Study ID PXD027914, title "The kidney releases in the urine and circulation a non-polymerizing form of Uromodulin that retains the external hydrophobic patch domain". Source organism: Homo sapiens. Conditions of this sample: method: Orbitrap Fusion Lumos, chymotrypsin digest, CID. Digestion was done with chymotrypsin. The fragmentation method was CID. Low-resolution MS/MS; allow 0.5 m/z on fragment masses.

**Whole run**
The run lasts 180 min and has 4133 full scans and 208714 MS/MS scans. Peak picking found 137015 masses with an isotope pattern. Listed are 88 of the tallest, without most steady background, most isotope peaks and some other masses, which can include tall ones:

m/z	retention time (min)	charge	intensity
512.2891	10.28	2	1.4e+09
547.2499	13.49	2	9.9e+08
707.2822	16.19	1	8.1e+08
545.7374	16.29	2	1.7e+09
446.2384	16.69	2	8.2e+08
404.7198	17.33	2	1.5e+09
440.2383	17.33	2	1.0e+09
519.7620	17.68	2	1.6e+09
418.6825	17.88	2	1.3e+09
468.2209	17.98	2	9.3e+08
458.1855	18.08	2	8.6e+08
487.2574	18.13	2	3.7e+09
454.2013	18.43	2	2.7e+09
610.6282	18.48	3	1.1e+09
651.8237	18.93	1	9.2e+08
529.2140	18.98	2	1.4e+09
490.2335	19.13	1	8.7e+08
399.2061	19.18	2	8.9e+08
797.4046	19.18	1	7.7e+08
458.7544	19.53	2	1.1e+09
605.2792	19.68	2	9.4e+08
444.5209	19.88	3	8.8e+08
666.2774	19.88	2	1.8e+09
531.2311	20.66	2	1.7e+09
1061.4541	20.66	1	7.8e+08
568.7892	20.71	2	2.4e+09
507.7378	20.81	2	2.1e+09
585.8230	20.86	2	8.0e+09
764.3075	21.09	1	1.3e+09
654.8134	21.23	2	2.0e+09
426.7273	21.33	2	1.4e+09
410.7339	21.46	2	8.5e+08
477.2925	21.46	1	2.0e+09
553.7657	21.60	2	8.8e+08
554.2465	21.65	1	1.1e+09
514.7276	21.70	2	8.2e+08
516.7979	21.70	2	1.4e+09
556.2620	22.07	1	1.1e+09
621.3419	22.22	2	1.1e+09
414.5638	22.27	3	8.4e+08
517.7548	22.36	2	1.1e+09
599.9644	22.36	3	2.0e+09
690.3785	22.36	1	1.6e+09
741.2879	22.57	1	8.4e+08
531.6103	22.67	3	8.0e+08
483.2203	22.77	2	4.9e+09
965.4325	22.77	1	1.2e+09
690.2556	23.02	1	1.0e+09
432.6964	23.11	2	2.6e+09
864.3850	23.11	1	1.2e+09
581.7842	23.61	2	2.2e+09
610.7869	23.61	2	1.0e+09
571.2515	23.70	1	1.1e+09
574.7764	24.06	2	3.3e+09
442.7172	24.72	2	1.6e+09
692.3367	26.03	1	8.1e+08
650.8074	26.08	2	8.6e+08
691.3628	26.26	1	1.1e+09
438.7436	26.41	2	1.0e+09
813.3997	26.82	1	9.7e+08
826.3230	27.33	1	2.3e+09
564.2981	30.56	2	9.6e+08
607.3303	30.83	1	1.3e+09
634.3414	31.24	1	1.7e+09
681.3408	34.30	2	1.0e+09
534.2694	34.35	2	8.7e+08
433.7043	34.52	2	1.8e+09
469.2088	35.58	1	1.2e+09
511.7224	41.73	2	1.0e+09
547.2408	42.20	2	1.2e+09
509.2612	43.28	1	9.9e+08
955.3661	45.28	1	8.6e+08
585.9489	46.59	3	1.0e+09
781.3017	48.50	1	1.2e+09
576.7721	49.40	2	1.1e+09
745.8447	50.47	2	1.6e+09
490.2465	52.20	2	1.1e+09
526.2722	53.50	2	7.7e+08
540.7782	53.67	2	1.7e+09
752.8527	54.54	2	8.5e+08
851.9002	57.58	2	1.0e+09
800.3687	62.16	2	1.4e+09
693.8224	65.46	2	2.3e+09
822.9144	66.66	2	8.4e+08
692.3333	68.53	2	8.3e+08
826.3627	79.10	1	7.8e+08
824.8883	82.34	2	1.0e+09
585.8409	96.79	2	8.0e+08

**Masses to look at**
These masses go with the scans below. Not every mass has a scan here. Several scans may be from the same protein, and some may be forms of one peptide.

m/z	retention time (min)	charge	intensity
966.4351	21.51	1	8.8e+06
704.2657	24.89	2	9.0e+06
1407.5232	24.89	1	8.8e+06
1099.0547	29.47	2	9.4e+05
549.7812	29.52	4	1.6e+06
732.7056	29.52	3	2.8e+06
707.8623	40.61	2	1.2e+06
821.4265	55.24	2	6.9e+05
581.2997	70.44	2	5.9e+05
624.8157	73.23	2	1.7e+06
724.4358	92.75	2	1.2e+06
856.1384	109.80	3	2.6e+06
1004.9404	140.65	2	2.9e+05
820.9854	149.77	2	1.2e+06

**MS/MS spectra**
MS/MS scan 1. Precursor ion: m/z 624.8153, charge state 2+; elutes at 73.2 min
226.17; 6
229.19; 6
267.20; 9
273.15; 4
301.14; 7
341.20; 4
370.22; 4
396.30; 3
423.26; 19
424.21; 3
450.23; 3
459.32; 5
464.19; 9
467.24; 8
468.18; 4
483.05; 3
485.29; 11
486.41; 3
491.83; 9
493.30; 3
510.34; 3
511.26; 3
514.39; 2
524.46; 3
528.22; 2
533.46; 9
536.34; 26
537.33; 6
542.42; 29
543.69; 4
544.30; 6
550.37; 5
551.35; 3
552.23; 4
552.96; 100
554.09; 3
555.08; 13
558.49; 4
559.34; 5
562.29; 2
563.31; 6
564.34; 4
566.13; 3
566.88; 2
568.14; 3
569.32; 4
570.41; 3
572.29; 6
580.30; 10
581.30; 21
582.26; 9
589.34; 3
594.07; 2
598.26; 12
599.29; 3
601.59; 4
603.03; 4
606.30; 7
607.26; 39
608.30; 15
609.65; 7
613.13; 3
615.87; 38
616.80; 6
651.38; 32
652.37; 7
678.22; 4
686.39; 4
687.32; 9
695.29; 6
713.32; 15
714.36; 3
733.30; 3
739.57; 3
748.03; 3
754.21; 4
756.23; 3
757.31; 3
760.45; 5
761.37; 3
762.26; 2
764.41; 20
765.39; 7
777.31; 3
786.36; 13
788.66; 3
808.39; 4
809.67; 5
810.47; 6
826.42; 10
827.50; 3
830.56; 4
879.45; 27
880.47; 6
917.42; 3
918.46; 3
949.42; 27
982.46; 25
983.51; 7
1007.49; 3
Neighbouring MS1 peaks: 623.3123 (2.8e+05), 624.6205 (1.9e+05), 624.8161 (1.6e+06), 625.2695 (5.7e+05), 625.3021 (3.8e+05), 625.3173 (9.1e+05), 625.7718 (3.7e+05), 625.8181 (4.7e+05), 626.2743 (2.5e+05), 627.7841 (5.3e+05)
Ions assigned: y2 (267.20) | b4 (370.22) | y3 (423.26) | y3 isotope (424.21) | b5-H2O (467.24) | b5 (485.29) | b5 isotope (486.41) | b9²⁺ (491.83) | y4 (536.34) | y4 isotope (537.33) | b10²⁺ (542.42) | y9²⁺ (552.96) | b6-H2O (580.30) | b6-NH3 or y10²⁺ (581.30) | b6 (598.26) | b6 isotope (599.29) | precursor-H2O²⁺ (615.87) | y5 (651.38) | y5 isotope (652.37) | b7-H2O (695.29) | b7 (713.32) | b7 isotope (714.36) | y6 (764.41) | y6 isotope (765.39) | b8-H2O (808.39) | b8 (826.42) | b8 isotope (827.50) | y7 (879.45) | y7 isotope (880.47) | b9 (982.46) | b9 isotope (983.51) | y8 (1007.49)
Proposed peptide: SGPQDLDLRTF
Conf.: 99%
Close rivals: nothing close

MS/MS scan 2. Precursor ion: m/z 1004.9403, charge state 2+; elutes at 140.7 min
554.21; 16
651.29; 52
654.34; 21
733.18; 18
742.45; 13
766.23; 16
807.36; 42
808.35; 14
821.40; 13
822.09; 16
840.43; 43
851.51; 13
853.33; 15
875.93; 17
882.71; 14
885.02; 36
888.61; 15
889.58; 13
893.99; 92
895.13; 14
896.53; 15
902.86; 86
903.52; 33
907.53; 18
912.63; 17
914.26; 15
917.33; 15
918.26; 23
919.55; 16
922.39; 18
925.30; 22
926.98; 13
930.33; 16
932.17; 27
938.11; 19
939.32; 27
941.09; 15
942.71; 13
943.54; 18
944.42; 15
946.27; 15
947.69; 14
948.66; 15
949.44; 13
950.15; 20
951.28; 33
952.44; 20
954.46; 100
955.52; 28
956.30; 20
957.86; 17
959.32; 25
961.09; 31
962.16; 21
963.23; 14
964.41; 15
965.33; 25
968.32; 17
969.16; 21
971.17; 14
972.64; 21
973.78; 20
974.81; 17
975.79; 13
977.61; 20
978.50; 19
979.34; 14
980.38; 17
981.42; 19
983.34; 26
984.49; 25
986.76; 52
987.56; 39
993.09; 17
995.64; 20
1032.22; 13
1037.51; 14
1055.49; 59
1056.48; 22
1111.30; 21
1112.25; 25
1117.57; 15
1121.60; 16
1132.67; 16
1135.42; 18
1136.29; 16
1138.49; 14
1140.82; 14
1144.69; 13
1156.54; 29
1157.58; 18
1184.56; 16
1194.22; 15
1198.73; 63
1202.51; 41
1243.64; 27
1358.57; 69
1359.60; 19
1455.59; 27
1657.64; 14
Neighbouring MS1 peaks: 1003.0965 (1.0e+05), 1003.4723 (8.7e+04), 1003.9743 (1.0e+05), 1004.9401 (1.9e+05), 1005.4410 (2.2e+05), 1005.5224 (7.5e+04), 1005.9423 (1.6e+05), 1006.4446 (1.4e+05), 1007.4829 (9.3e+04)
Ions assigned: y4 or b5 (554.21) | y5 (651.29) | y6 (766.23) | b8 (807.36) | b8 isotope (808.35) | y7 (853.33) | b17²⁺ (902.86) | b9 or y8 (954.46) | b10-H2O (1037.51) | y9 or b10 (1055.49) | b11-H2O (1138.49) | b11 (1156.54) | b11 isotope (1157.58) | y10 (1202.51) | b12 (1243.64) | b13 (1358.57) | b13 isotope (1359.60) | y13 or b14 (1455.59) | b16 (1657.64)
Proposed peptide: HDPGFGPVFTTSDPDSFW
Conf.: 99%
Close rivals: nothing close

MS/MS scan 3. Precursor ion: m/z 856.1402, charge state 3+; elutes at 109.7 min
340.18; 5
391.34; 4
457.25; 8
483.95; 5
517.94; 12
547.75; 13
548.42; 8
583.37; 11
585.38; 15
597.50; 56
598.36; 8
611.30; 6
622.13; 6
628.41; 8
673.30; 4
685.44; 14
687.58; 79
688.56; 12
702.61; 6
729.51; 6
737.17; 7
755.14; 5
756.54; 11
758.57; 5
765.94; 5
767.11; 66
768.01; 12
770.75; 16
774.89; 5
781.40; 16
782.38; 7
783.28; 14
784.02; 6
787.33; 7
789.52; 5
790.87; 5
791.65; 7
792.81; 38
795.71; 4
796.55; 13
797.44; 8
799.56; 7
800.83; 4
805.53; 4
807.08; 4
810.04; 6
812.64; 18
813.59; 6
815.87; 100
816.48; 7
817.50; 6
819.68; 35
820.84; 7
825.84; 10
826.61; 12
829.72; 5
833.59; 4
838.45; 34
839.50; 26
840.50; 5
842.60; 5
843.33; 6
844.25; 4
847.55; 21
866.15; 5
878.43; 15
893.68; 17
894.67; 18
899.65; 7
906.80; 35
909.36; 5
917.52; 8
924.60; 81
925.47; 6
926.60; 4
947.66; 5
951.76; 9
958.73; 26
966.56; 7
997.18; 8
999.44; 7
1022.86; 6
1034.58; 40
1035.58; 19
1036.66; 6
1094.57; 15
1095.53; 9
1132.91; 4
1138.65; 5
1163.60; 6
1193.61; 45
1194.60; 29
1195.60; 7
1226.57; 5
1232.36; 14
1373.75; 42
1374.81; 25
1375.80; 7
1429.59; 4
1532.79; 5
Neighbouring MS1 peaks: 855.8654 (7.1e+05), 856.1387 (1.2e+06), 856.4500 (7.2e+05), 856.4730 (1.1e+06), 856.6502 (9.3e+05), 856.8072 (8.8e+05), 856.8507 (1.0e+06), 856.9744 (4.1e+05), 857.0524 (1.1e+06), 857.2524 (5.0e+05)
Ions assigned: y10²⁺ (517.94) | b11²⁺ (547.75) | b12²⁺ (597.50) | y13²⁺ (687.58) | b15²⁺ (767.11) | y7 (781.40) | y7 isotope (782.38) | b24³⁺ (812.64) | b16²⁺ (815.87) | y8 (838.45) | b18²⁺ (893.68) | b10 (966.56) | y10 (1034.58) | y10 isotope (1035.58) | b11 (1094.57) | b11 isotope (1095.53) | y11 (1163.60) | b12 (1193.61) | b12 isotope (1194.60) | y13 (1373.75) | y13 isotope (1374.81) | b15 (1532.79)
Proposed peptide: RGVPEGAELGQVPLEPVGPPERGLL
Conf.: 90%
Close rivals: nothing close

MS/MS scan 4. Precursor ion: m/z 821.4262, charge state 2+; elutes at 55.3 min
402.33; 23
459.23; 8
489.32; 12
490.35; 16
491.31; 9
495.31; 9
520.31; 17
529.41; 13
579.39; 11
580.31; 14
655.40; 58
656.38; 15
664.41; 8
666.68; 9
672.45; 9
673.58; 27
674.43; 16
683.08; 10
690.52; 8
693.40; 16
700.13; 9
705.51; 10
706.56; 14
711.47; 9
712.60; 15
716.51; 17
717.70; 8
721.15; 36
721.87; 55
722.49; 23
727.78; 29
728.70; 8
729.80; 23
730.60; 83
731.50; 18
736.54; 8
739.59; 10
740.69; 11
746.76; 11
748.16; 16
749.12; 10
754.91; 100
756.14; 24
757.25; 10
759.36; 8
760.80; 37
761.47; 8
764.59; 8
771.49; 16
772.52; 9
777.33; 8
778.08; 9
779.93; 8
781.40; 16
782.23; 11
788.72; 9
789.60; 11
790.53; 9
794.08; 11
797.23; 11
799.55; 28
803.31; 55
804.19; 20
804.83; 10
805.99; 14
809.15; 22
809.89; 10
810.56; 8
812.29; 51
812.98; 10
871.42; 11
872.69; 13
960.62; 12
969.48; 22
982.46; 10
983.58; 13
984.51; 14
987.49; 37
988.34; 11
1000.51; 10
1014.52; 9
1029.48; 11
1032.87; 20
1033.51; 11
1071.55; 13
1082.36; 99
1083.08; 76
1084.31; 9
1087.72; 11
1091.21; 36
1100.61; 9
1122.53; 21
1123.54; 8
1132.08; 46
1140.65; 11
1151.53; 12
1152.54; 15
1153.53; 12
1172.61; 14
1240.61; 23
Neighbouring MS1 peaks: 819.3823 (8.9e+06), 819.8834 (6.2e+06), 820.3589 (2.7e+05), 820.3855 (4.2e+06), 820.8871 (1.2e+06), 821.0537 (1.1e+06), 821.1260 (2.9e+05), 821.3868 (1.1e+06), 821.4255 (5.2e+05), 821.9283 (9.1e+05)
Ions assigned: y3 (402.33) | y6 (655.40) | y6 isotope (656.38) | b7 (771.49) | b7 isotope (772.52) | precursor-H2O²⁺ (812.29) | y8 (871.42) | b9-H2O (969.48) | y9-H2O (982.46) | b9 (987.49) | b9 isotope (988.34) | y9 (1000.51) | y10 (1071.55) | y11 (1172.61) | b12 (1240.61)
Proposed peptide: EIQVTAEDTPGVRVQ
Conf.: 99%
Close rivals: nothing close

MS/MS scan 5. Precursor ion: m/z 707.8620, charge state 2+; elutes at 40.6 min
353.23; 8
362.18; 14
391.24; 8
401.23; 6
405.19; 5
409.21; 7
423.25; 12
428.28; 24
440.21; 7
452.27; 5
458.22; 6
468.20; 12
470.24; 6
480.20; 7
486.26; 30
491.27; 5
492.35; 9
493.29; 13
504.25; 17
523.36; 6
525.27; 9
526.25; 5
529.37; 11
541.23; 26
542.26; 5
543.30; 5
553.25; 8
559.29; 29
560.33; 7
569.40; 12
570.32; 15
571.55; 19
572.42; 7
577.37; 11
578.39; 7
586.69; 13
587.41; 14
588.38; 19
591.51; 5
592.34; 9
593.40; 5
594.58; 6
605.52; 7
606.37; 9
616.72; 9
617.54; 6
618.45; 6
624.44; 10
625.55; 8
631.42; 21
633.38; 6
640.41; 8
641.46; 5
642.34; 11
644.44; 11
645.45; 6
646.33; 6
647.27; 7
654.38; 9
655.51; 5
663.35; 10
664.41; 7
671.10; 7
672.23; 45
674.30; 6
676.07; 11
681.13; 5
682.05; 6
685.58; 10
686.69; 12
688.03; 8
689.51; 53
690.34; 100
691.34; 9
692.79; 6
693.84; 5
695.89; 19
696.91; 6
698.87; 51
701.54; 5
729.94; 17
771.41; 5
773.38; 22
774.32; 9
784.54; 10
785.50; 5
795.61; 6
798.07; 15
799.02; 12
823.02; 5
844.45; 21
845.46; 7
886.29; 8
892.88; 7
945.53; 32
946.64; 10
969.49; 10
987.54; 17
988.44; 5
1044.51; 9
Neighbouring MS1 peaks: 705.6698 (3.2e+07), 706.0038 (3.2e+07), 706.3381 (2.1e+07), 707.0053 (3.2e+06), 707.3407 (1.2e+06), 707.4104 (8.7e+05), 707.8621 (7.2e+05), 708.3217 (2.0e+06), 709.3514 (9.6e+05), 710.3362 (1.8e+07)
Against scan 4, this peptide measures about 227.13 Da lighter. The peaks in common include scan 4's b7 and b9. Moved by the same mass: that scan's y6 to 428.28 (y4 here), y8 to 644.44 (y6 here), y9 to 773.38 (y7 here), y10 to 844.45 (y8 here), y11 to 945.53 (y9 here).
Ions assigned: b3-H2O (353.23) | y4 (428.28) | b4-H2O (452.27) | b4 (470.24) | y5 (529.37) | b5-H2O (553.25) | b6-H2O (624.44) | b6 (642.34) | y6 (644.44) | y6 isotope (645.45) | precursor-H2O²⁺ (698.87) | b7 (771.41) | y7 (773.38) | y7 isotope (774.32) | y8 (844.45) | y8 isotope (845.46) | y9 (945.53) | y9 isotope (946.64) | b9-H2O (969.49) | b9 (987.54) | b9 isotope (988.44) | y10 (1044.51)
Proposed peptide: EIQVTAEDTPGVR
Conf.: 99%
Close rivals: nothing close

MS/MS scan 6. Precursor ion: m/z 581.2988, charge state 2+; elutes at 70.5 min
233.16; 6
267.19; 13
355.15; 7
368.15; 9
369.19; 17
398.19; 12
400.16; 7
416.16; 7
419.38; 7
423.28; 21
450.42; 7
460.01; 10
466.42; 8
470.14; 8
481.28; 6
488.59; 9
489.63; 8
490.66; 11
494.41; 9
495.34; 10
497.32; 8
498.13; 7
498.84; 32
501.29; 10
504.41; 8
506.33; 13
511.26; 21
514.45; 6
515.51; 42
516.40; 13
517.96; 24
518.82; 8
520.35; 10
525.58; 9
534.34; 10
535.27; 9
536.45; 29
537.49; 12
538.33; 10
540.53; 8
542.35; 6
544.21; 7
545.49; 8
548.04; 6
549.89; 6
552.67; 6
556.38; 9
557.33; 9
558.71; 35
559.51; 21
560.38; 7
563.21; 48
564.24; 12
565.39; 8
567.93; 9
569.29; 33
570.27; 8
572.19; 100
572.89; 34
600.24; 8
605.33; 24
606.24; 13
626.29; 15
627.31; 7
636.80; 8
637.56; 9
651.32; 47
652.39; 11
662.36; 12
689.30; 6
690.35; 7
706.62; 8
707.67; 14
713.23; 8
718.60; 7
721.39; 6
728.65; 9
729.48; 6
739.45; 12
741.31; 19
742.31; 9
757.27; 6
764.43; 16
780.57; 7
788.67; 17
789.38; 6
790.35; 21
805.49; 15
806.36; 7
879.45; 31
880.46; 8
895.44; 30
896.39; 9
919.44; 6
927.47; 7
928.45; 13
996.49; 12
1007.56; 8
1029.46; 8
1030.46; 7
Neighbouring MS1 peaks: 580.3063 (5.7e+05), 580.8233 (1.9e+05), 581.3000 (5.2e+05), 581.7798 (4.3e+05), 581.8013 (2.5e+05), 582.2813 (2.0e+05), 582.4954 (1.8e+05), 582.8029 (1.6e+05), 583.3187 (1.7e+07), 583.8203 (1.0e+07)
Compared with scan 1, this peptide measures about 87.03 Da lighter. The peaks in common include scan 1's y2, y3, y4, y5, y6, y7 and y8. Moved by the same mass: scan 1's b5 to 398.19 (b4 here), b6 to 511.26 (b5 here), b7 to 626.29 (b6 here), b8 to 739.45 (b7 here), b9 to 895.44 (b8 here).
Ions assigned: y2 (267.19) | b4 (398.19) | y3 (423.28) | b9²⁺ (498.84) | y8²⁺ (504.41) | b5 (511.26) | y4 (536.45) | y4 isotope (537.49) | precursor-H2O²⁺ (572.19) | b6 (626.29) | b6 isotope (627.31) | y5 (651.32) | y5 isotope (652.39) | b7-H2O (721.39) | b7 (739.45) | y6 (764.43) | y7 (879.45) | y7 isotope (880.46) | b8 (895.44) | b8 isotope (896.39) | b9 (996.49) | y8 (1007.56)
Proposed peptide: GPQDLDLRTF
Conf.: 99%
Close rivals: nothing close

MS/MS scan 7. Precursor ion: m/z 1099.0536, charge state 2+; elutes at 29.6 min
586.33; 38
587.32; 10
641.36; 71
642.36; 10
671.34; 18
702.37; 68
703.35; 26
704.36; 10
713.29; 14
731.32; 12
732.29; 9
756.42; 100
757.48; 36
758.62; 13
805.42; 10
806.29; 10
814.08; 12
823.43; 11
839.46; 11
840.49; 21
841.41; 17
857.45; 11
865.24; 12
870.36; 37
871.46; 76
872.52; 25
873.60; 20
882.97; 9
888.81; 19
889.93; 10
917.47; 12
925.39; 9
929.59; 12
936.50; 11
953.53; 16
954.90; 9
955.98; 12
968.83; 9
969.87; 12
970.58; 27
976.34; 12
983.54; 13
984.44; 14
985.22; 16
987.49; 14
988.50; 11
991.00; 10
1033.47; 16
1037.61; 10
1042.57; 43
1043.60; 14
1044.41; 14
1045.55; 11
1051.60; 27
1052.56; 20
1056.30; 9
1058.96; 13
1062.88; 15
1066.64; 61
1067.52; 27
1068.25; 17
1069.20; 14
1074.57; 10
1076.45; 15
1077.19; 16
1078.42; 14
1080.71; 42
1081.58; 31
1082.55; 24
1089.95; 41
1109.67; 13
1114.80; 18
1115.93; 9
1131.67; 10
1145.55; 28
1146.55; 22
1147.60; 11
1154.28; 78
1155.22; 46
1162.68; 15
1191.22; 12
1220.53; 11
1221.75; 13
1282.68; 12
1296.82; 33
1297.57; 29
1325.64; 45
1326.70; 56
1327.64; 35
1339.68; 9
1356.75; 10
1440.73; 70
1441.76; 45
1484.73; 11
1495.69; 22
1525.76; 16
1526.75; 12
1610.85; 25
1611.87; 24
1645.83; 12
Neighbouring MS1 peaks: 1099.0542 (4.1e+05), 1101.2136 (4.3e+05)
Ions assigned: b6 (586.33) | b6 isotope (587.32) | y6 (642.36) | y8 (756.42) | y8 isotope (757.48) | b9-H2O (839.46) | b9 (857.45) | y9 (871.46) | y9 isotope (872.52) | b10-H2O (936.50) | precursor-H2O²⁺ (1089.95) | b13 (1325.64) | y13 (1339.68) | y14 (1440.73) | y14 isotope (1441.76) | y16 (1610.85) | y16 isotope (1611.87)
Proposed peptide: GAERGDAVTPKQDDGGSGLRPL with an M+1 precursor
Conf.: 99%
Close rivals: nothing close

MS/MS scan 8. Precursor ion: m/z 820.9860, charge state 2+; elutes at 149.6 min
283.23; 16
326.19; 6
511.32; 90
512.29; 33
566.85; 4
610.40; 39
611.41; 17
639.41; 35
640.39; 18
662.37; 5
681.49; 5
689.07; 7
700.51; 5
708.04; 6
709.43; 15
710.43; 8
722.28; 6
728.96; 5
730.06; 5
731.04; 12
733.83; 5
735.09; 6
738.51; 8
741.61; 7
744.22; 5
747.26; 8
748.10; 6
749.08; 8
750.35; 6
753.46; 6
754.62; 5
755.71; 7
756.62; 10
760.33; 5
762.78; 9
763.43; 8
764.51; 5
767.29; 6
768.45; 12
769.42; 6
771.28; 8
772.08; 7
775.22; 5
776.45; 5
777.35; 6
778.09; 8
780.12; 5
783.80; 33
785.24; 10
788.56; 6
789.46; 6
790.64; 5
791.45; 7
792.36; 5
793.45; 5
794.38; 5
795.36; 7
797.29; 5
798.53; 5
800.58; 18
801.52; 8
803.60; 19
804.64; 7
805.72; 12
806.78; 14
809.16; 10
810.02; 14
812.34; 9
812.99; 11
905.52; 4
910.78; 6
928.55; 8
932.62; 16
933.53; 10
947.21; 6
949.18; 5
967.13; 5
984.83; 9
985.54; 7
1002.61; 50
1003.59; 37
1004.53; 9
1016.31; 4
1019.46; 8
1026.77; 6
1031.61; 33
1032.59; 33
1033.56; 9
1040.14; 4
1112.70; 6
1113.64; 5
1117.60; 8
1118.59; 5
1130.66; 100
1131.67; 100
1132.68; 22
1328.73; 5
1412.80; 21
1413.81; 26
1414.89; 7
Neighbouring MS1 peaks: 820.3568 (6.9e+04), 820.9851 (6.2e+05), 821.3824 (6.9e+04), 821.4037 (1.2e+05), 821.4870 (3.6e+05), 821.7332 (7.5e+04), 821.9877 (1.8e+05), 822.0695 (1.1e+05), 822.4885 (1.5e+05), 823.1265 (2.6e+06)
Ions assigned: y5 (511.32) | y5 isotope (512.29) | y6 (610.40) | b6 (639.41) | b6 isotope (640.39) | y7 (709.43) | y7 isotope (710.43) | y8-NH3 (791.45) | y9 (905.52) | b9 (932.62) | b9 isotope (933.53) | y10-NH3 (985.54) | y10 (1002.61) | y10 isotope (1003.59) | b10 (1031.61) | b11-H2O (1112.70) | y11 (1117.60) | y11 isotope (1118.59) | b11 (1130.66) | b14 (1412.80)
Proposed peptide: VTLPLDPPVVVPGQPL
Conf.: 90%
Close rivals: nothing close

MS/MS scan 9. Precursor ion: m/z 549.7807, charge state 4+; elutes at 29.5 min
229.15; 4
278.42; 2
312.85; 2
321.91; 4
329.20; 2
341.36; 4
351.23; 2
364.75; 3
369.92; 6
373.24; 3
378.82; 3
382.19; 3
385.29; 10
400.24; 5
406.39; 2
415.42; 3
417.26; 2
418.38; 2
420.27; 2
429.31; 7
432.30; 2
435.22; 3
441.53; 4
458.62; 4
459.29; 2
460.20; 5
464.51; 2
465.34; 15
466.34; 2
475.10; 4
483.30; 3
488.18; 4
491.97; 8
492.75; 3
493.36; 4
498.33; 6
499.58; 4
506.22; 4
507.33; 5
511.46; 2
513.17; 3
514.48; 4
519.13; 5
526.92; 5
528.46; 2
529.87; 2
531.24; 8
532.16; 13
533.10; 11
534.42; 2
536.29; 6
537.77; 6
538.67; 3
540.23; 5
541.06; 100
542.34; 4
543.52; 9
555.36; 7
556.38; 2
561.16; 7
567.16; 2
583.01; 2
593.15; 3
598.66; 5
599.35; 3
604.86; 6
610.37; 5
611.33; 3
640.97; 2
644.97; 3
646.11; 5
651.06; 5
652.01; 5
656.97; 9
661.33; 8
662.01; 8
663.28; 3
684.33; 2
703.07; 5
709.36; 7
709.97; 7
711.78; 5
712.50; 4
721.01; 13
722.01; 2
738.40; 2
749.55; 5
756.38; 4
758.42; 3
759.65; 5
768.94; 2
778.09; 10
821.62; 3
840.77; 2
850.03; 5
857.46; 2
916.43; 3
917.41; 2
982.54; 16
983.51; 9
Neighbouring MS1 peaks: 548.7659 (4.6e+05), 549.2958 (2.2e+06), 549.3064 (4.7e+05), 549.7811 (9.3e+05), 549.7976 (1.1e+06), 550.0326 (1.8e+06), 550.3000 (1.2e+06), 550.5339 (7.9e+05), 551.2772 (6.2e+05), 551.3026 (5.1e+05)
Ions assigned: y2 (229.15) | y3 (385.29) | y4 (498.33) | y5 (555.36) | y5 isotope (556.38) | b20³⁺ (656.97) | b14²⁺ or y14²⁺ (721.01) | b16²⁺ (778.09) | b9 (857.46)
Proposed peptide: GAERGDAVTPKQDDGGSGLRPL
Conf.: 99%
Close rivals: nothing close

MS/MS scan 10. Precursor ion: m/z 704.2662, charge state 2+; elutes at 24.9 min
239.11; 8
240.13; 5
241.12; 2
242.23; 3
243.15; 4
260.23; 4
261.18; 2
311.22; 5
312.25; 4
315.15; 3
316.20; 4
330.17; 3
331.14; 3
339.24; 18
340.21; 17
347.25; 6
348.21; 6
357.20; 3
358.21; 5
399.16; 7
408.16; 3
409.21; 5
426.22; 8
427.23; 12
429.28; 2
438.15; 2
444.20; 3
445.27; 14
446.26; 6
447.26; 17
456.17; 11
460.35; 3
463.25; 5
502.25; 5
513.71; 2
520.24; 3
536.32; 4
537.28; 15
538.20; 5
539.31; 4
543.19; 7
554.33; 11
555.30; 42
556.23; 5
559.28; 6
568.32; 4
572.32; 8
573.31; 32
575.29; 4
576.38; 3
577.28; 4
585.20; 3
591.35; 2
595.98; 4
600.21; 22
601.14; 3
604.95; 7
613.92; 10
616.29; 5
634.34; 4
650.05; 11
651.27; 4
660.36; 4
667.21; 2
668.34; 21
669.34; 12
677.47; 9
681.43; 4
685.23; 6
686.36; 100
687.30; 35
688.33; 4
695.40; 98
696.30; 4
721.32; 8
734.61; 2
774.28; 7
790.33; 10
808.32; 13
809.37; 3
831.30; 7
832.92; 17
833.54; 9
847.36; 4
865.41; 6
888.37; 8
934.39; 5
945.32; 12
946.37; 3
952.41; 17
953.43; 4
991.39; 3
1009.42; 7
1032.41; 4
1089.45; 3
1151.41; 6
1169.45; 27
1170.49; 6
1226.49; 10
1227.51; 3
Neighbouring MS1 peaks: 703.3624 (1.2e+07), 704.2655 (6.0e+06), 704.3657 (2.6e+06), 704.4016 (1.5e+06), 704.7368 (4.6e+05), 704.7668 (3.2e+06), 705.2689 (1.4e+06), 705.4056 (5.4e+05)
Ions assigned: y2 (239.11) | b5-H2O (358.21) | y3 (399.16) | y4-H2O (438.15) | b6-H2O (445.27) | y4 (456.17) | b6 (463.25) | b7-H2O (502.25) | b7 (520.24) | y5 (543.19) | b8-H2O (559.28) | b8 (577.28) | y6 (600.21) | y6 isotope (601.14) | b9-H2O (616.29) | b9 (634.34) | y7 (687.30) | y7 isotope (688.33) | precursor-H2O²⁺ (695.40) | b10 (721.32) | y8 (774.28) | b11-H2O (790.33) | b11 (808.32) | b11 isotope (809.37) | y9 (831.30) | b12-H2O (847.36) | b12 (865.41) | y10 (888.37) | b13-H2O (934.39) | y11 (945.32) | y11 isotope (946.37) | b13 (952.41) | b13 isotope (953.43) | b14-H2O (991.39) | b14 (1009.42) | y12 (1032.41) | y13 (1089.45) | b15-H2O (1151.41) | b15 (1169.45) | b15 isotope (1170.49) | b16 (1226.49) | b16 isotope (1227.51)
Proposed peptide: FGGGGSGGGSSGSGC(+57.02)GY
Conf.: 99%
Close rivals: nothing close

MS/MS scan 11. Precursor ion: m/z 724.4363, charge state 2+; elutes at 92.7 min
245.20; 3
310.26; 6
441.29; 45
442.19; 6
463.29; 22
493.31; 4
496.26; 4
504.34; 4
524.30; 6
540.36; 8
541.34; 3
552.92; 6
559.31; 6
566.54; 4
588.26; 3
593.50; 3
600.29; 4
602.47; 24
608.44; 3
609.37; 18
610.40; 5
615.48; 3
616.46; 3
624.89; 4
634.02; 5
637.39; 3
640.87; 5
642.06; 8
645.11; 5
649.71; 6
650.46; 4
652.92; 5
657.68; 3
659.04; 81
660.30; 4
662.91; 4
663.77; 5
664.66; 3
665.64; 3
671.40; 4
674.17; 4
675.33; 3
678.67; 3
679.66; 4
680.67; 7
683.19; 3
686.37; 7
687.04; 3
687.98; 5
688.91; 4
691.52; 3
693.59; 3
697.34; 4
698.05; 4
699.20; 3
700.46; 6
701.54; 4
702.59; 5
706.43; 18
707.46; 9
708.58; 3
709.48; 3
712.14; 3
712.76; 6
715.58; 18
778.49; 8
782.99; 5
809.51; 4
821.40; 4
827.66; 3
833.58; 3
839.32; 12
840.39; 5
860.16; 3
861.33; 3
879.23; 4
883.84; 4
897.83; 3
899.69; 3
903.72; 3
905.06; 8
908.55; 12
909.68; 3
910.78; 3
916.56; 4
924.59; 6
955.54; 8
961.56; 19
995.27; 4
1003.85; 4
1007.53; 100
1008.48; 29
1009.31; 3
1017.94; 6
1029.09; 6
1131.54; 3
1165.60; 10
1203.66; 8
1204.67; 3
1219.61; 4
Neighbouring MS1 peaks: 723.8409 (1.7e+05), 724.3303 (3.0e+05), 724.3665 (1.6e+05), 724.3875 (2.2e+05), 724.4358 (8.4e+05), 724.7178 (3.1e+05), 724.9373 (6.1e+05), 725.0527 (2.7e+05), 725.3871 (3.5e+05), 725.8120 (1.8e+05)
Ions assigned: y2 (245.20) | y4 (441.29) | y4 isotope (442.19) | a5 (496.26) | b5 (524.30) | y5 (540.36) | y5 isotope (541.34) | b12²⁺ (602.47) | b13²⁺ (659.04) | precursor-H2O²⁺ (715.58) | b9 (908.55) | b9 isotope (909.68) | y9 (924.59) | b10 (1007.53) | b10 isotope (1008.48) | b12 (1203.66) | b12 isotope (1204.67)
Proposed peptide: RAAPQPSTVVPVLL
Conf.: 99%
Close rivals: nothing close

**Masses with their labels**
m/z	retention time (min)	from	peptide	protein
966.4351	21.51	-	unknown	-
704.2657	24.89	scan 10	FGGGGSGGGSSGSGC(+57.02)GY	LORICRIN
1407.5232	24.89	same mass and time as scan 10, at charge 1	FGGGGSGGGSSGSGC(+57.02)GY	LORICRIN
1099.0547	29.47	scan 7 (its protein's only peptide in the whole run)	GAERGDAVTPKQDDGGSGLRPL with an M+1 precursor	SNED1 (rests on one peptide)
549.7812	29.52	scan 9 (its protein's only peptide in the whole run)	GAERGDAVTPKQDDGGSGLRPL	SNED1 (rests on one peptide)
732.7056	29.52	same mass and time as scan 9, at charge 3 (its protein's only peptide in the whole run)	GAERGDAVTPKQDDGGSGLRPL	SNED1 (rests on one peptide)
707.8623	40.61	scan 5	EIQVTAEDTPGVR	VWA7
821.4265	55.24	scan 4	EIQVTAEDTPGVRVQ	VWA7
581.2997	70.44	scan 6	GPQDLDLRTF	VWA7
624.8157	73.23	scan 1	SGPQDLDLRTF	VWA7
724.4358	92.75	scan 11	RAAPQPSTVVPVLL	VWA7
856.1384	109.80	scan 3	RGVPEGAELGQVPLEPVGPPERGLL	VWA7
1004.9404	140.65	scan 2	HDPGFGPVFTTSDPDSFW	VWA7
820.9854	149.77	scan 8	VTLPLDPPVVVPGQPL	VWA7

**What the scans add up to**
- Scans 1, 2, 3, 4, 5, 6, 8 and 11: 8 peptides of von Willebrand factor A domain-containing protein 7 (VWA7, Q9Y334). These scans cover residues 360-377, 502-517, 582-596, 659-683, 714-727 and 752-762 of its 891 residues.